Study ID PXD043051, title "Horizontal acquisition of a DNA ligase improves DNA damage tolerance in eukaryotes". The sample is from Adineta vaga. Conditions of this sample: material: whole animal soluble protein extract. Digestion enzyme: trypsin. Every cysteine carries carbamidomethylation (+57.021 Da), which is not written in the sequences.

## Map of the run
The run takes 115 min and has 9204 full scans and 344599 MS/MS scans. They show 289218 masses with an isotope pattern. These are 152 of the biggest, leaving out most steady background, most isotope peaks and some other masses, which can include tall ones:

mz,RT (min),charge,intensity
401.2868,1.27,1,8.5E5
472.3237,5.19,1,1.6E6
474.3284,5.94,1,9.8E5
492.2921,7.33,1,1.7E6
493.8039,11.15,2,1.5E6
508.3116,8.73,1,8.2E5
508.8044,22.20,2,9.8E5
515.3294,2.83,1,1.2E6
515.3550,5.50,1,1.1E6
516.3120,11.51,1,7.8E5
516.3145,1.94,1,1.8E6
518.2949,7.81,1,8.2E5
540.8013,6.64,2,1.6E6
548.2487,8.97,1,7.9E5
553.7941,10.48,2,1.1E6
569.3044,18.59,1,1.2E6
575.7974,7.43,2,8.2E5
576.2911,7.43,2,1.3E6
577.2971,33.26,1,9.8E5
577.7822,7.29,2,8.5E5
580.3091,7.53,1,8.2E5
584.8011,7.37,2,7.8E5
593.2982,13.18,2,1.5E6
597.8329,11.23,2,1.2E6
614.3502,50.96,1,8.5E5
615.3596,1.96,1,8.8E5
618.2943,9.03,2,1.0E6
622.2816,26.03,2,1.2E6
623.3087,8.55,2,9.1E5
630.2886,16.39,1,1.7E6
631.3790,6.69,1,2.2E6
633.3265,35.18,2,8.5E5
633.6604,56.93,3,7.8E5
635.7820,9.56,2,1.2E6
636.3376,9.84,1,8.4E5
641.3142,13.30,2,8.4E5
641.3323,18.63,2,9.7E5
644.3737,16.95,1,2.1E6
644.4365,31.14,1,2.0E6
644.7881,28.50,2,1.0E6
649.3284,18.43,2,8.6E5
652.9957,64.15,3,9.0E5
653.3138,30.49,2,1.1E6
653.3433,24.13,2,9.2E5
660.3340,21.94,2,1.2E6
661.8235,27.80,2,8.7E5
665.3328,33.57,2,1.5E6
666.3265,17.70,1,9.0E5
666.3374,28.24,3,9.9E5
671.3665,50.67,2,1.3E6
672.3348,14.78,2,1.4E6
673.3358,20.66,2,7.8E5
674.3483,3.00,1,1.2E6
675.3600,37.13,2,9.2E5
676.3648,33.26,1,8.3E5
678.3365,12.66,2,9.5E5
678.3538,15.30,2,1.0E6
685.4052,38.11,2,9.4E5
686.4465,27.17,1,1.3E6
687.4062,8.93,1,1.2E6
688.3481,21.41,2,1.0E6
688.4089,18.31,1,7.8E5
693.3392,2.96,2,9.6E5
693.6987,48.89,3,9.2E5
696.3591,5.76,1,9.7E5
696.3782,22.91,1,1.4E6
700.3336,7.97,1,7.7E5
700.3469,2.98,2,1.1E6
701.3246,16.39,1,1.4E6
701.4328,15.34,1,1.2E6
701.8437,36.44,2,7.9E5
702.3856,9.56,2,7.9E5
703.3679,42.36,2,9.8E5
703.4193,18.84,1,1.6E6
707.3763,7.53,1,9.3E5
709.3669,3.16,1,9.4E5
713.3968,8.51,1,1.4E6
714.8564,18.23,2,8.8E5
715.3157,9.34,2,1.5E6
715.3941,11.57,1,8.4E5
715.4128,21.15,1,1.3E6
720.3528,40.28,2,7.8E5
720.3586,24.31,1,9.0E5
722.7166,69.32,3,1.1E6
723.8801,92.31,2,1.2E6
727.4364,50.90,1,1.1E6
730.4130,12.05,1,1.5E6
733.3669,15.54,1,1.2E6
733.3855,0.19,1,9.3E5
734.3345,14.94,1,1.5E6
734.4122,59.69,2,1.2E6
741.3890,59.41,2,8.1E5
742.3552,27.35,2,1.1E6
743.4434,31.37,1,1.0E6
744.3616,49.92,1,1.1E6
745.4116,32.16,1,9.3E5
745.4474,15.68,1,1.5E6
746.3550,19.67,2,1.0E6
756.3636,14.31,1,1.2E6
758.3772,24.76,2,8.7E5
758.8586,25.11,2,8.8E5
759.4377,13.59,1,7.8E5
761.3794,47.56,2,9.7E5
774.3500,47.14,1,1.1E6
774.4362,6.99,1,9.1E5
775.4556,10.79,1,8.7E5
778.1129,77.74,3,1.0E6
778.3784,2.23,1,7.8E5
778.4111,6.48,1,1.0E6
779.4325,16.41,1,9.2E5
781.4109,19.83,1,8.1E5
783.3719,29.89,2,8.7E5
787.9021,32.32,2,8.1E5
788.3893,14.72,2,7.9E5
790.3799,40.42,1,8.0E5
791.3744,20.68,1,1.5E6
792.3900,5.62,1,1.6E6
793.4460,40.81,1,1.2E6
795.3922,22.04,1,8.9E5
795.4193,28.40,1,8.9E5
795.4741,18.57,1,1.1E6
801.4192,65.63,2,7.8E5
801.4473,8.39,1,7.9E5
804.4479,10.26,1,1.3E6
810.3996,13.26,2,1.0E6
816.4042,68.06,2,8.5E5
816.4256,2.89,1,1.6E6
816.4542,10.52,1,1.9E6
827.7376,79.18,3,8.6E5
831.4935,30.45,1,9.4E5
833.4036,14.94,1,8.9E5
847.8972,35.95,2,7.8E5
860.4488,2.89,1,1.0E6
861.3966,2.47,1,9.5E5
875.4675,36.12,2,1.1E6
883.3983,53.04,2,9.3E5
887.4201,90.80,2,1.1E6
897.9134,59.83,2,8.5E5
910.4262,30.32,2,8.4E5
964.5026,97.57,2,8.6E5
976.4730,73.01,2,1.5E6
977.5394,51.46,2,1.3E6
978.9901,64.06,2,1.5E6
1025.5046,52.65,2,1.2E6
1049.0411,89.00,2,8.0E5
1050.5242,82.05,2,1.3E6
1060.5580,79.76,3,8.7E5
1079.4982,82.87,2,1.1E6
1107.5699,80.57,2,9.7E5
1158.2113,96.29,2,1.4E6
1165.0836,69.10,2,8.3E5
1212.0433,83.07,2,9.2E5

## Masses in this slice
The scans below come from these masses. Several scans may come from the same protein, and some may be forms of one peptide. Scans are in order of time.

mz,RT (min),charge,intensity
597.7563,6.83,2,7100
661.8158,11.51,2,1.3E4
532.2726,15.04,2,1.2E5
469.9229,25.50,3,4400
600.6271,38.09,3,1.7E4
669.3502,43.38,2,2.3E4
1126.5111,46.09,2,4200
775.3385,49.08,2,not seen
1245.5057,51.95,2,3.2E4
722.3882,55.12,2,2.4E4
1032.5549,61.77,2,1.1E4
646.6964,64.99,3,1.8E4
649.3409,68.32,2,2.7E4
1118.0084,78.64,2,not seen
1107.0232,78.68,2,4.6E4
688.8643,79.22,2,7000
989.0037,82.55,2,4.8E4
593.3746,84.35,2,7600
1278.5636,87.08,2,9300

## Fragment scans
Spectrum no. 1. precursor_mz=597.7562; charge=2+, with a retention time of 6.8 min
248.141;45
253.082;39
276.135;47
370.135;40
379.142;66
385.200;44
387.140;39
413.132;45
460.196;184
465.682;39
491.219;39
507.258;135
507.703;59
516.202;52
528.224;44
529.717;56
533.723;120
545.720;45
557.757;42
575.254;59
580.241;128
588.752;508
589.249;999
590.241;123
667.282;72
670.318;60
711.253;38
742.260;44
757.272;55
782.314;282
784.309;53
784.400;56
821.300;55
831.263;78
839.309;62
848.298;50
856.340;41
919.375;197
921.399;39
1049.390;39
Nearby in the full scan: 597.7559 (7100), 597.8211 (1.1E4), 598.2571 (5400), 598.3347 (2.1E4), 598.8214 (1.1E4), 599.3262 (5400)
Ranked matches: {"QFHDCCVTK": "firm"}
From: DNA-directed RNA polymerase I subunit RPA49 (XAT740_LOCUS19213, A0A814QE01, Adineta ricciae)
Assigned peaks:
248.141;45 [a2]
253.082;39 [n/a]
276.135;47 [b2]
370.135;40 [n/a]
379.142;66 [n/a]
385.200;44 [a3]
387.140;39 [n/a]
413.132;45 [n/a]
460.196;184 [y7^2+]
465.682;39 [n/a]
491.219;39 [n/a]
507.258;135 [y4]
507.703;59 [n/a]
516.202;52 [n/a]
528.224;44 [b4]
529.717;56 [n/a]
533.723;120 [y8^2+]
545.720;45 [n/a]
557.757;42 [n/a]
575.254;59 [n/a]
580.241;128 [n/a]
588.752;508 [precursor-18^2+]
589.249;999 [precursor-17^2+]
590.241;123 [n/a]
667.282;72 [y5]
670.318;60 [n/a]
711.253;38 [n/a]
742.260;44 [n/a]
757.272;55 [n/a]
782.314;282 [y6]
784.309;53 [n/a]
784.400;56 [n/a]
821.300;55 [n/a]
831.263;78 [b6-17]
839.309;62 [n/a]
848.298;50 [b6]
856.340;41 [n/a]
919.375;197 [y7]
921.399;39 [n/a]
1049.390;39 [n/a]

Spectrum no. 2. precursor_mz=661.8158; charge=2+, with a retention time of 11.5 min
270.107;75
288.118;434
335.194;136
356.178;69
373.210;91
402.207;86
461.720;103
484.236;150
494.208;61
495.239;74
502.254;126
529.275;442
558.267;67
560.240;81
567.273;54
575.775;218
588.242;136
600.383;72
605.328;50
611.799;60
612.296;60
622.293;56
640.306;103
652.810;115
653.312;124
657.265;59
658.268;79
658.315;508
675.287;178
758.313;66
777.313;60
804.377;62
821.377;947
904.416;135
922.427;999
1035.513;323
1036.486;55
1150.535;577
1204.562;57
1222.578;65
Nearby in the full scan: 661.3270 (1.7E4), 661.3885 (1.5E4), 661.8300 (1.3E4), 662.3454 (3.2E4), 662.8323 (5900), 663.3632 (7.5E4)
Ranked matches: {"TADLTYEGQNT[Dehydrated]K": "good"}
From: DNA-directed RNA polymerase I subunit RPA49 (XAT740_LOCUS19213, A0A814QE01, Adineta ricciae)
Assigned peaks:
270.107;75 [b3-18]
288.118;434 [b3]
335.194;136 [n/a]
356.178;69 [n/a]
373.210;91 [n/a]
402.207;86 [n/a]
461.720;103 [y8^2+]
484.236;150 [b5-18]
494.208;61 [n/a]
495.239;74 [n/a]
502.254;126 [b5]
529.275;442 [y5]
558.267;67 [n/a]
560.240;81 [n/a]
567.273;54 [n/a]
575.775;218 [y10^2+]
588.242;136 [n/a]
600.383;72 [n/a]
605.328;50 [n/a]
611.799;60 [n/a]
612.296;60 [n/a]
622.293;56 [n/a]
640.306;103 [y6-18]
652.810;115 [precursor-18^2+]
653.312;124 [precursor-17^2+]
657.265;59 [n/a]
658.268;79 [n/a]
658.315;508 [y6]
675.287;178 [n/a]
758.313;66 [n/a]
777.313;60 [n/a]
804.377;62 [n/a]
821.377;947 [y7]
904.416;135 [y8-18]
922.427;999 [y8]
1035.513;323 [y9]
1036.486;55 [n/a]
1150.535;577 [y10]
1204.562;57 [y11-17]
1222.578;65 [n/a]

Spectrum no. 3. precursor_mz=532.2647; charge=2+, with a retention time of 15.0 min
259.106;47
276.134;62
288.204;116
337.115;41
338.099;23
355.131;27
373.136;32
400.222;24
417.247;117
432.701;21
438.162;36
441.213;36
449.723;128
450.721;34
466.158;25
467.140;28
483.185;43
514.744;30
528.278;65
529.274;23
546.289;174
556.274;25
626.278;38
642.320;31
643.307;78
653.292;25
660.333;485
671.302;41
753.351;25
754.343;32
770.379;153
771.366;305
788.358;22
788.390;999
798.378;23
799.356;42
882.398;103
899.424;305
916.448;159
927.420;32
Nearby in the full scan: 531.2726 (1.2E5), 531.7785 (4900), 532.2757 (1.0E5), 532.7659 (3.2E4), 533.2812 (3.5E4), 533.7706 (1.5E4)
Ranked matches: none found

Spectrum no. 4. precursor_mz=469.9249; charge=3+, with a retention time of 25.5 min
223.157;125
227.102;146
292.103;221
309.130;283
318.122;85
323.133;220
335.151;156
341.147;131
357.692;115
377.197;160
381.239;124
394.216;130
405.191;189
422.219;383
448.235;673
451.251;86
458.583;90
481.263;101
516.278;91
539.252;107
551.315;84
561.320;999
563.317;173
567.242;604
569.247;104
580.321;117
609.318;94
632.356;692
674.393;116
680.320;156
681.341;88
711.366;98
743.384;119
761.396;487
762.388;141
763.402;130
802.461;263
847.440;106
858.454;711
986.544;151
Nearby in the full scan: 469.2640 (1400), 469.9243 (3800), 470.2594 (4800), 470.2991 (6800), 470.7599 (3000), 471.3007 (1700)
Ranked matches: {"GNHLKPEALLCR": "firm"}
From: C2H2-type domain-containing protein (EDS130_LOCUS20978, A0A815WXI1, Adineta ricciae)
Assigned peaks:
223.157;125 [n/a]
227.102;146 [internal-PE]
292.103;221 [b3-17]
309.130;283 [b3]
318.122;85 [y2-17]
323.133;220 [n/a]
335.151;156 [y2]
341.147;131 [n/a]
357.692;115 [n/a]
377.197;160 [n/a]
381.239;124 [n/a]
394.216;130 [n/a]
405.191;189 [b4-17]
422.219;383 [b4]
448.235;673 [y3]
451.251;86 [n/a]
458.583;90 [n/a]
481.263;101 [n/a]
516.278;91 [n/a]
539.252;107 [n/a]
551.315;84 [n/a]
561.320;999 [y4]
563.317;173 [n/a]
567.242;604 [n/a]
569.247;104 [n/a]
580.321;117 [n/a]
609.318;94 [n/a]
632.356;692 [y5]
674.393;116 [n/a]
680.320;156 [n/a]
681.341;88 [n/a]
711.366;98 [n/a]
743.384;119 [y6-18]
761.396;487 [y6]
762.388;141 [n/a]
763.402;130 [n/a]
802.461;263 [n/a]
847.440;106 [b8]
858.454;711 [y7]
986.544;151 [y8]

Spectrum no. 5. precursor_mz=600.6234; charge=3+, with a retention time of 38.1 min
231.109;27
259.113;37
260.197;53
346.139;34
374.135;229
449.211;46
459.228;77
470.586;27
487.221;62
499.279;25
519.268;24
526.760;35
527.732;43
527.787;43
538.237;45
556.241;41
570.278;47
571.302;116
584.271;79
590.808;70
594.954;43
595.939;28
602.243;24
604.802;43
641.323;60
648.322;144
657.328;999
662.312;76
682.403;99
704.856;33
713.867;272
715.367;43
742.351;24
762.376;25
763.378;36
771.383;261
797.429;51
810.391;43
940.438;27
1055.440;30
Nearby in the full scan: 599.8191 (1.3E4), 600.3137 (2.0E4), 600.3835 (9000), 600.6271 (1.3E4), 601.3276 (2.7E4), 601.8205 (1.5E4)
Ranked matches: unknown

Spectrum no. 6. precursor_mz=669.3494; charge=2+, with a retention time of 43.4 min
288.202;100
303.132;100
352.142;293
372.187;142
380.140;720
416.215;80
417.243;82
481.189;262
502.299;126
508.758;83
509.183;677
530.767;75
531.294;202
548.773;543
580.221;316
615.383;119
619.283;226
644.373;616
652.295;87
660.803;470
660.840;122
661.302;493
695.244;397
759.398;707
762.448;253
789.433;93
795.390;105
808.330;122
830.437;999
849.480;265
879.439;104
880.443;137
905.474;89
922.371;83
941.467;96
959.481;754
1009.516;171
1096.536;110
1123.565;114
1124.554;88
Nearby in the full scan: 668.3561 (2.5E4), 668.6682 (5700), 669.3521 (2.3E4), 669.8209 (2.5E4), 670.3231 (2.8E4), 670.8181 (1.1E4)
Ranked matches: {"TLNCSFIIQNK": "good"}
From: C2H2-type domain-containing protein (EDS130_LOCUS20978, A0A815WXI1, Adineta ricciae)
Assigned peaks:
288.202;100 [n/a]
303.132;100 [n/a]
352.142;293 [n/a]
372.187;142 [y3-17]
380.140;720 [n/a]
416.215;80 [n/a]
417.243;82 [n/a]
481.189;262 [n/a]
502.299;126 [y4]
508.758;83 [n/a]
509.183;677 [n/a]
530.767;75 [n/a]
531.294;202 [n/a]
548.773;543 [n/a]
580.221;316 [n/a]
615.383;119 [y5]
619.283;226 [n/a]
644.373;616 [n/a]
652.295;87 [n/a]
660.803;470 [n/a]
660.840;122 [precursor-17^2+]
661.302;493 [n/a]
695.244;397 [n/a]
759.398;707 [n/a]
762.448;253 [y6]
789.433;93 [n/a]
795.390;105 [n/a]
808.330;122 [n/a]
830.437;999 [n/a]
849.480;265 [y7]
879.439;104 [n/a]
880.443;137 [n/a]
905.474;89 [n/a]
922.371;83 [n/a]
941.467;96 [n/a]
959.481;754 [n/a]
1009.516;171 [y8]
1096.536;110 [n/a]
1123.565;114 [y9]
1124.554;88 [n/a]

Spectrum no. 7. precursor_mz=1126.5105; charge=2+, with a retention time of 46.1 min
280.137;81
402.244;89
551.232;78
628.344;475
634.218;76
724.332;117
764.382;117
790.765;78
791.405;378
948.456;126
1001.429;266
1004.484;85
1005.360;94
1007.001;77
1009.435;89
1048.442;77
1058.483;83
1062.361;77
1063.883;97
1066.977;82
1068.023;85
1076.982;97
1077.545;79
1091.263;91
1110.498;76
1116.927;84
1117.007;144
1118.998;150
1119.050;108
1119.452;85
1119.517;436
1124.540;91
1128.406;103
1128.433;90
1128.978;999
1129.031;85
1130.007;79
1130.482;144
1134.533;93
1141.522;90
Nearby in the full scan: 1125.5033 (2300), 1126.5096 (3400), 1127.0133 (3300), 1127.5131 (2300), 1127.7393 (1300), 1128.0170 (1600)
Ranked matches: unknown

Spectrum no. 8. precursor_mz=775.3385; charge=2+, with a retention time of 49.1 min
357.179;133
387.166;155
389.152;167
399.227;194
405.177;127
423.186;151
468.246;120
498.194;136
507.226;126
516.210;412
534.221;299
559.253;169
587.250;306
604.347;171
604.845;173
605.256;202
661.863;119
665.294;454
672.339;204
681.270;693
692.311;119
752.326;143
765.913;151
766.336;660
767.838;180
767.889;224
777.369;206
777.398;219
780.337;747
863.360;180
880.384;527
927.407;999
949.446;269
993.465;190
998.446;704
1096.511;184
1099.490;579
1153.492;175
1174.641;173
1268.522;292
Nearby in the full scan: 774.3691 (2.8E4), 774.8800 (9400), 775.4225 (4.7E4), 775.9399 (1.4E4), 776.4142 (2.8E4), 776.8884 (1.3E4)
Ranked matches: {"EGTYTAFVCDQMK": "good"}
From: DNA-directed RNA polymerase I subunit RPA49 (XAT740_LOCUS19213, A0A814QE01, Adineta ricciae)
Assigned peaks:
357.179;133 [n/a]
387.166;155 [n/a]
389.152;167 [n/a]
399.227;194 [n/a]
405.177;127 [n/a]
423.186;151 [internal-GTYT]
468.246;120 [n/a]
498.194;136 [n/a]
507.226;126 [n/a]
516.210;412 [n/a]
534.221;299 [b5-18]
559.253;169 [n/a]
587.250;306 [n/a]
604.347;171 [n/a]
604.845;173 [n/a]
605.256;202 [b6-18]
661.863;119 [n/a]
665.294;454 [n/a]
672.339;204 [n/a]
681.270;693 [y5]
692.311;119 [n/a]
752.326;143 [b7-18]
765.913;151 [n/a]
766.336;660 [precursor-18^2+]
767.838;180 [n/a]
767.889;224 [n/a]
777.369;206 [n/a]
777.398;219 [n/a]
780.337;747 [y6]
863.360;180 [n/a]
880.384;527 [n/a]
927.407;999 [y7]
949.446;269 [n/a]
993.465;190 [n/a]
998.446;704 [y8]
1096.511;184 [n/a]
1099.490;579 [y9]
1153.492;175 [n/a]
1174.641;173 [n/a]
1268.522;292 [n/a]

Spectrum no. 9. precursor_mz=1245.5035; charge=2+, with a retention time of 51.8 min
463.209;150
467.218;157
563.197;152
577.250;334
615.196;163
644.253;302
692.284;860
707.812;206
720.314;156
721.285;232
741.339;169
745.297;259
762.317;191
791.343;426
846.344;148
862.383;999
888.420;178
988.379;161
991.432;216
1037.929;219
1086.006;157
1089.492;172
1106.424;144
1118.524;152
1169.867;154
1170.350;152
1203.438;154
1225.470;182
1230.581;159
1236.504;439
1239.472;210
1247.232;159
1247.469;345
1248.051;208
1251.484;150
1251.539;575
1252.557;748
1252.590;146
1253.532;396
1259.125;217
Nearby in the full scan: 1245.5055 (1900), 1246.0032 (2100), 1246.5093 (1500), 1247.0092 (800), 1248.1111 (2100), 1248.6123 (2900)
Ranked matches: none found

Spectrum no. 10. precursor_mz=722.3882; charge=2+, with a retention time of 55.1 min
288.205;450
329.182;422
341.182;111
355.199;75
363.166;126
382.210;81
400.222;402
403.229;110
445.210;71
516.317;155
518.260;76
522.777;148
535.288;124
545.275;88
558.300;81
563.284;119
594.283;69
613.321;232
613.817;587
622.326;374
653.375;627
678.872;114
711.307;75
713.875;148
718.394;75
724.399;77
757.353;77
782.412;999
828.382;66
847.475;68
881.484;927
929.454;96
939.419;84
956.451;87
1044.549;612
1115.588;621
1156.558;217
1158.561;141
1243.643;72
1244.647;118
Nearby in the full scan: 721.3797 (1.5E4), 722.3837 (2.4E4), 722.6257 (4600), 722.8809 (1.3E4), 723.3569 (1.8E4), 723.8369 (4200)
Ranked matches: {"SLQAYVEHLDIR": "firm"}
From: C2H2-type domain-containing protein (EDS130_LOCUS20978, A0A815WXI1, Adineta ricciae)
Assigned peaks:
288.205;450 [y2]
329.182;422 [b3]
341.182;111 [n/a]
355.199;75 [n/a]
363.166;126 [internal-QAY]
382.210;81 [b4-18]
400.222;402 [b4]
403.229;110 [y3]
445.210;71 [n/a]
516.317;155 [y4]
518.260;76 [n/a]
522.777;148 [y8^2+]
535.288;124 [a5]
545.275;88 [b5-18]
558.300;81 [y9^2+]
563.284;119 [b5]
594.283;69 [n/a]
613.321;232 [y10-18^2+]
613.817;587 [y10-17^2+]
622.326;374 [y10^2+]
653.375;627 [y5]
678.872;114 [y11^2+]
711.307;75 [n/a]
713.875;148 [precursor-17^2+]
718.394;75 [n/a]
724.399;77 [n/a]
757.353;77 [n/a]
782.412;999 [y6]
828.382;66 [n/a]
847.475;68 [n/a]
881.484;927 [y7]
929.454;96 [n/a]
939.419;84 [n/a]
956.451;87 [n/a]
1044.549;612 [y8]
1115.588;621 [y9]
1156.558;217 [b10]
1158.561;141 [n/a]
1243.643;72 [y10]
1244.647;118 [n/a]

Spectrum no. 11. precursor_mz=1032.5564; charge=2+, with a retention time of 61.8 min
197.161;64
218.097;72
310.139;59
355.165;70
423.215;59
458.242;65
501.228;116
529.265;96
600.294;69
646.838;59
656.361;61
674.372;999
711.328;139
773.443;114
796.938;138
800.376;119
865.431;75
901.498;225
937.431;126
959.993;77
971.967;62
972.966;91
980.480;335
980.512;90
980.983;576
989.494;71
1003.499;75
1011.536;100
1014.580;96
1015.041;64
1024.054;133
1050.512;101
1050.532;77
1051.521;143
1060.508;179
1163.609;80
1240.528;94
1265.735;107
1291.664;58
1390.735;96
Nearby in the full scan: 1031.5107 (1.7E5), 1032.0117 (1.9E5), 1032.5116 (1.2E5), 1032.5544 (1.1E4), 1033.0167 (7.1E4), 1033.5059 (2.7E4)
Ranked matches: unidentified

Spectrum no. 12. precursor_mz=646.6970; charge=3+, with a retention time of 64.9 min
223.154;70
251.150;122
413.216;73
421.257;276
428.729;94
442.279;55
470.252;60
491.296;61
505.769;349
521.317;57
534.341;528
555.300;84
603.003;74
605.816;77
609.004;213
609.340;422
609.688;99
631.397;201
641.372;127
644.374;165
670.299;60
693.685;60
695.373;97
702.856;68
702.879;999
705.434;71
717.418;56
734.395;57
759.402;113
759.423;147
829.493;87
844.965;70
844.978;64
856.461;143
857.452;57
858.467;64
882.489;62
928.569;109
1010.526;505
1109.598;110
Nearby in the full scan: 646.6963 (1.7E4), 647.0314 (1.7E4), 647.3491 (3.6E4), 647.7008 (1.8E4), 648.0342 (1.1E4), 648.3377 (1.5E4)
Ranked matches: not identified

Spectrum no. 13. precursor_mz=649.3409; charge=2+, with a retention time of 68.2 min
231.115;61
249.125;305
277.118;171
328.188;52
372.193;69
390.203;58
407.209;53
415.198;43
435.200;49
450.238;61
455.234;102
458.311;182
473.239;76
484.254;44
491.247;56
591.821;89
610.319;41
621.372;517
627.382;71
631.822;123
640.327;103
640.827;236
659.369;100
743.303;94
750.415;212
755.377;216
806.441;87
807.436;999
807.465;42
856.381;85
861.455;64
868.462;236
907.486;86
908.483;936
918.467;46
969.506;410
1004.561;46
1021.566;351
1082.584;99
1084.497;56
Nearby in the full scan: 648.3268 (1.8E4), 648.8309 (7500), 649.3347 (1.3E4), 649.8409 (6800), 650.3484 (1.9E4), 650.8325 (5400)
Ranked matches: {"EFLTGEYGLLR": "firm"}
From: C2H2-type domain-containing protein (EDS130_LOCUS20978, A0A815WXI1, Adineta ricciae)
Assigned peaks:
231.115;61 [n/a]
249.125;305 [a2]
277.118;171 [b2]
328.188;52 [n/a]
372.193;69 [b3-18]
390.203;58 [b3]
407.209;53 [n/a]
415.198;43 [n/a]
435.200;49 [n/a]
450.238;61 [n/a]
455.234;102 [n/a]
458.311;182 [y4]
473.239;76 [b4-18]
484.254;44 [n/a]
491.247;56 [b4]
591.821;89 [n/a]
610.319;41 [n/a]
621.372;517 [y5]
627.382;71 [n/a]
631.822;123 [n/a]
640.327;103 [n/a]
640.827;236 [precursor-17^2+]
659.369;100 [n/a]
743.303;94 [n/a]
750.415;212 [y6]
755.377;216 [n/a]
806.441;87 [n/a]
807.436;999 [y7]
807.465;42 [n/a]
856.381;85 [n/a]
861.455;64 [n/a]
868.462;236 [n/a]
907.486;86 [n/a]
908.483;936 [y8]
918.467;46 [n/a]
969.506;410 [n/a]
1004.561;46 [n/a]
1021.566;351 [y9]
1082.584;99 [n/a]
1084.497;56 [n/a]

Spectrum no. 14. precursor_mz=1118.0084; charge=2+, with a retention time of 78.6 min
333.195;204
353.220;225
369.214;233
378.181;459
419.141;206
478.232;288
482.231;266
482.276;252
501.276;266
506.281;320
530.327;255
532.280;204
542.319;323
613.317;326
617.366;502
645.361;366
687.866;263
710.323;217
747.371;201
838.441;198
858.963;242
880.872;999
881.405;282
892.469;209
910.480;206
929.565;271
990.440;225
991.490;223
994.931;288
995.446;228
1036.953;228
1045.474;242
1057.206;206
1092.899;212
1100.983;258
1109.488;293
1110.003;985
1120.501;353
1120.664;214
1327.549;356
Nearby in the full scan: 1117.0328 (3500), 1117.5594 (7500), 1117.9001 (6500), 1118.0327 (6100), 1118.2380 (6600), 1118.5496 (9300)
Ranked matches: unidentified

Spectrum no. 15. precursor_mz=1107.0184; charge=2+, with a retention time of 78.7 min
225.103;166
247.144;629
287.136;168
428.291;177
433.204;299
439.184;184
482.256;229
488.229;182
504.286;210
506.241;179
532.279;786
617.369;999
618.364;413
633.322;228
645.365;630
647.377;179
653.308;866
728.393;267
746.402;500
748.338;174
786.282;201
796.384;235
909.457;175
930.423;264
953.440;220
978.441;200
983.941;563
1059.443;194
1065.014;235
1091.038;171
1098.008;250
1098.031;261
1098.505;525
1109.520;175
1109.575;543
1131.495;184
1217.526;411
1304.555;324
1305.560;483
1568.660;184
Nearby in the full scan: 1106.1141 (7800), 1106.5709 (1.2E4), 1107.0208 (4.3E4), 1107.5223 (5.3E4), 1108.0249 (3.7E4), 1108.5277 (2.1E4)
Ranked matches: {"FVIDGITYSSAENYFQCAK": "firm"}
From: NADAR domain-containing protein (EDS130_LOCUS14226, A0A814FSP3, Adineta ricciae)
Assigned peaks:
225.103;166 [n/a]
247.144;629 [b2]
287.136;168 [n/a]
428.291;177 [n/a]
433.204;299 [n/a]
439.184;184 [internal-TYSS]
482.256;229 [n/a]
488.229;182 [y4-18]
504.286;210 [n/a]
506.241;179 [y4]
532.279;786 [b5]
617.369;999 [a6]
618.364;413 [n/a]
633.322;228 [n/a]
645.365;630 [b6]
647.377;179 [n/a]
653.308;866 [y5]
728.393;267 [b7-18]
746.402;500 [b7]
748.338;174 [n/a]
786.282;201 [n/a]
796.384;235 [n/a]
909.457;175 [b8]
930.423;264 [y7]
953.440;220 [n/a]
978.441;200 [n/a]
983.941;563 [y17^2+]
1059.443;194 [y8]
1065.014;235 [n/a]
1091.038;171 [n/a]
1098.008;250 [precursor-18^2+]
1098.031;261 [n/a]
1098.505;525 [precursor-17^2+]
1109.520;175 [n/a]
1109.575;543 [n/a]
1131.495;184 [n/a]
1217.526;411 [y10]
1304.555;324 [y11]
1305.560;483 [y11 isotope]
1568.660;184 [y13]

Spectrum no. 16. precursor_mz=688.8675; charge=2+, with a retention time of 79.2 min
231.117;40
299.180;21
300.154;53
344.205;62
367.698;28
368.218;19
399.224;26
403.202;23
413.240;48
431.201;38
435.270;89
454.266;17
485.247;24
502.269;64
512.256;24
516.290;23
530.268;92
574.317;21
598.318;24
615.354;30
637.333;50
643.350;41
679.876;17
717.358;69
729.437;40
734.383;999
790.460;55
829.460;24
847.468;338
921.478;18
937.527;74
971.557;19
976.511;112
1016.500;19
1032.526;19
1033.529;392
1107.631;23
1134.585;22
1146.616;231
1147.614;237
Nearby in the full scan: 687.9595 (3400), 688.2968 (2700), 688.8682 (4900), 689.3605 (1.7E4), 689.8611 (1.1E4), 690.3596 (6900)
Ranked matches: {"VMLGELPSDFLR": "firm"}
From: Toll-interacting protein (EDS130_LOCUS15739, A0A814HZ06, Adineta ricciae)
Assigned peaks:
231.117;40 [b2]
299.180;21 [n/a]
300.154;53 [internal-LGE]
344.205;62 [b3]
367.698;28 [y6^2+]
368.218;19 [n/a]
399.224;26 [n/a]
403.202;23 [n/a]
413.240;48 [internal-LGEL]
431.201;38 [n/a]
435.270;89 [y3]
454.266;17 [n/a]
485.247;24 [n/a]
502.269;64 [a5]
512.256;24 [b5-18]
516.290;23 [n/a]
530.268;92 [b5]
574.317;21 [n/a]
598.318;24 [n/a]
615.354;30 [a6]
637.333;50 [y5]
643.350;41 [b6]
679.876;17 [n/a]
717.358;69 [y6-17]
729.437;40 [n/a]
734.383;999 [y6]
790.460;55 [n/a]
829.460;24 [y7-18]
847.468;338 [y7]
921.478;18 [n/a]
937.527;74 [n/a]
971.557;19 [n/a]
976.511;112 [y8]
1016.500;19 [y9-17]
1032.526;19 [n/a]
1033.529;392 [y9]
1107.631;23 [n/a]
1134.585;22 [n/a]
1146.616;231 [y10]
1147.614;237 [y10 isotope]

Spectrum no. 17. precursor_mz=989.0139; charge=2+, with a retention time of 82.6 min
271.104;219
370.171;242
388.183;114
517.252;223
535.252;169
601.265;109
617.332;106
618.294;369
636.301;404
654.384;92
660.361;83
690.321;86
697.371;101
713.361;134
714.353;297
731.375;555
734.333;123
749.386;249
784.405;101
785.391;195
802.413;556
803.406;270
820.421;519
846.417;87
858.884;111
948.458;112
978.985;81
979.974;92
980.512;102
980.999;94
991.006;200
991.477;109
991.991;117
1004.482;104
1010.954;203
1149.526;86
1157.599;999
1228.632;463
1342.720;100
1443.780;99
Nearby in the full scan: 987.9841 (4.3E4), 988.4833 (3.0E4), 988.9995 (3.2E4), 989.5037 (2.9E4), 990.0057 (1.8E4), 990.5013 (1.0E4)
Ranked matches: none found

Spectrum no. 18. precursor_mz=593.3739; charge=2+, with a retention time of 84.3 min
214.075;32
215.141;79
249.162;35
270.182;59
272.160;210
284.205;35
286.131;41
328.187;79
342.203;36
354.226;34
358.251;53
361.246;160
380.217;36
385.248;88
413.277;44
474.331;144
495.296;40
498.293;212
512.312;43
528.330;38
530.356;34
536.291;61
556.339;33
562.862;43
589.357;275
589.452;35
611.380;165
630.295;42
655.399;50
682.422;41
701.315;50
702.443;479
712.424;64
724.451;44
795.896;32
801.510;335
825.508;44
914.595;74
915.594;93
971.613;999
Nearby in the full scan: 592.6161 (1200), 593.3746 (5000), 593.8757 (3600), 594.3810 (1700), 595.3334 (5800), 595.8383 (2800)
Ranked matches: {"TIGLVLDILTK": "firm"}
From: C2H2-type domain-containing protein (EDS130_LOCUS20978, A0A815WXI1, Adineta ricciae)
Assigned peaks:
214.075;32 [n/a]
215.141;79 [b2]
249.162;35 [n/a]
270.182;59 [internal-GLV]
272.160;210 [b3]
284.205;35 [n/a]
286.131;41 [n/a]
328.187;79 [internal-VLD]
342.203;36 [internal-LDI]
354.226;34 [n/a]
358.251;53 [n/a]
361.246;160 [y3]
380.217;36 [n/a]
385.248;88 [b4]
413.277;44 [n/a]
474.331;144 [y4]
495.296;40 [n/a]
498.293;212 [n/a]
512.312;43 [n/a]
528.330;38 [n/a]
530.356;34 [n/a]
536.291;61 [n/a]
556.339;33 [n/a]
562.862;43 [n/a]
589.357;275 [y5]
589.452;35 [n/a]
611.380;165 [n/a]
630.295;42 [n/a]
655.399;50 [n/a]
682.422;41 [n/a]
701.315;50 [n/a]
702.443;479 [y6]
712.424;64 [b7]
724.451;44 [n/a]
795.896;32 [n/a]
801.510;335 [y7]
825.508;44 [b8]
914.595;74 [y8]
915.594;93 [n/a]
971.613;999 [y9]

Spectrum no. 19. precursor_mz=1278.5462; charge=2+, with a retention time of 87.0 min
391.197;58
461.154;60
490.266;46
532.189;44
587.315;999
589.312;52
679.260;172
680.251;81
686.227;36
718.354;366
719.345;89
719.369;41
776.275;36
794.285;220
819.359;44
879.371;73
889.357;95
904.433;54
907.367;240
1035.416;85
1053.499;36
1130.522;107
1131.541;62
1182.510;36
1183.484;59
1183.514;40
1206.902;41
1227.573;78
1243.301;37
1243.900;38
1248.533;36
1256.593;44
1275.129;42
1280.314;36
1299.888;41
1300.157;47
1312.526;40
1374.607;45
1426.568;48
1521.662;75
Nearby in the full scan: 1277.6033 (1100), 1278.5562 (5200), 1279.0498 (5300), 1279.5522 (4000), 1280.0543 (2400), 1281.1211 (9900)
Ranked matches: {"SEDEFADIQFEDPEWMPVSER": "firm"}
From: a variant or close relative of C2H2-type domain-containing protein (EDS130_LOCUS20978, A0A815WXI1, Adineta ricciae)
Assigned peaks:
391.197;58 [y3]
461.154;60 [b4]
490.266;46 [y4]
532.189;44 [n/a]
587.315;999 [y5]
589.312;52 [n/a]
679.260;172 [b6]
680.251;81 [n/a]
686.227;36 [n/a]
718.354;366 [y6]
719.345;89 [n/a]
719.369;41 [n/a]
776.275;36 [b7-18]
794.285;220 [b7]
819.359;44 [n/a]
879.371;73 [a8]
889.357;95 [b8-18]
904.433;54 [y7]
907.367;240 [b8]
1035.416;85 [b9]
1053.499;36 [n/a]
1130.522;107 [y9]
1131.541;62 [n/a]
1182.510;36 [b10]
1183.484;59 [n/a]
1183.514;40 [b10 isotope]
1206.902;41 [n/a]
1227.573;78 [n/a]
1243.301;37 [n/a]
1243.900;38 [n/a]
1248.533;36 [n/a]
1256.593;44 [n/a]
1275.129;42 [n/a]
1280.314;36 [n/a]
1299.888;41 [n/a]
1300.157;47 [n/a]
1312.526;40 [n/a]
1374.607;45 [y11]
1426.568;48 [b12]
1521.662;75 [y12]

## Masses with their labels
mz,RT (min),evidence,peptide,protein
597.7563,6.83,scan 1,QFHDCCVTK,DNA-directed RNA polymerase I subunit RPA49 (A0A814QE01)
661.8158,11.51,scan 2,TADLTYEGQNT[Dehydrated]K,DNA-directed RNA polymerase I subunit RPA49 (A0A814QE01)
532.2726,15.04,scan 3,unknown,-
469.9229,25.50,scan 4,GNHLKPEALLCR,C2H2-type domain-containing protein (A0A815WXI1)
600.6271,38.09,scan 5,unknown,-
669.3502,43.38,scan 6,TLNCSFIIQNK,C2H2-type domain-containing protein (A0A815WXI1)
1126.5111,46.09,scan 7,unknown,-
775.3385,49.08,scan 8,EGTYTAFVCDQMK,DNA-directed RNA polymerase I subunit RPA49 (A0A814QE01)
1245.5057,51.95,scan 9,unknown,-
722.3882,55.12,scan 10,SLQAYVEHLDIR,C2H2-type domain-containing protein (A0A815WXI1)
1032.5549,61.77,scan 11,unknown,-
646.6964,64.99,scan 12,unknown,-
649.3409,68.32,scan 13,EFLTGEYGLLR,C2H2-type domain-containing protein (A0A815WXI1)
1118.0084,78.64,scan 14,unknown,-
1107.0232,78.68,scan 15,FVIDGITYSSAENYFQCAK,NADAR domain-containing protein (A0A814FSP3)
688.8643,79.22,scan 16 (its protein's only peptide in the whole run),VMLGELPSDFLR,Toll-interacting protein (A0A814HZ06) (rests on one peptide)
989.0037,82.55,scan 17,unknown,-
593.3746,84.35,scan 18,TIGLVLDILTK,C2H2-type domain-containing protein (A0A815WXI1)
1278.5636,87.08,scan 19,SEDEFADIQFEDPEWMPVSER,a variant or close relative of C2H2-type domain-containing protein (A0A815WXI1)

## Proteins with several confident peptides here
- Scans 1, 2 and 8: 3 peptides of DNA-directed RNA polymerase I subunit RPA49 (XAT740_LOCUS19213, A0A814QE01, Adineta ricciae). These scans cover residues 122-130, 264-275 and 444-456 of its 616 residues.
- Scans 4, 6, 10, 13, 18 and 19: 6 peptides of C2H2-type domain-containing protein (EDS130_LOCUS20978, A0A815WXI1, Adineta ricciae) or of its close relatives.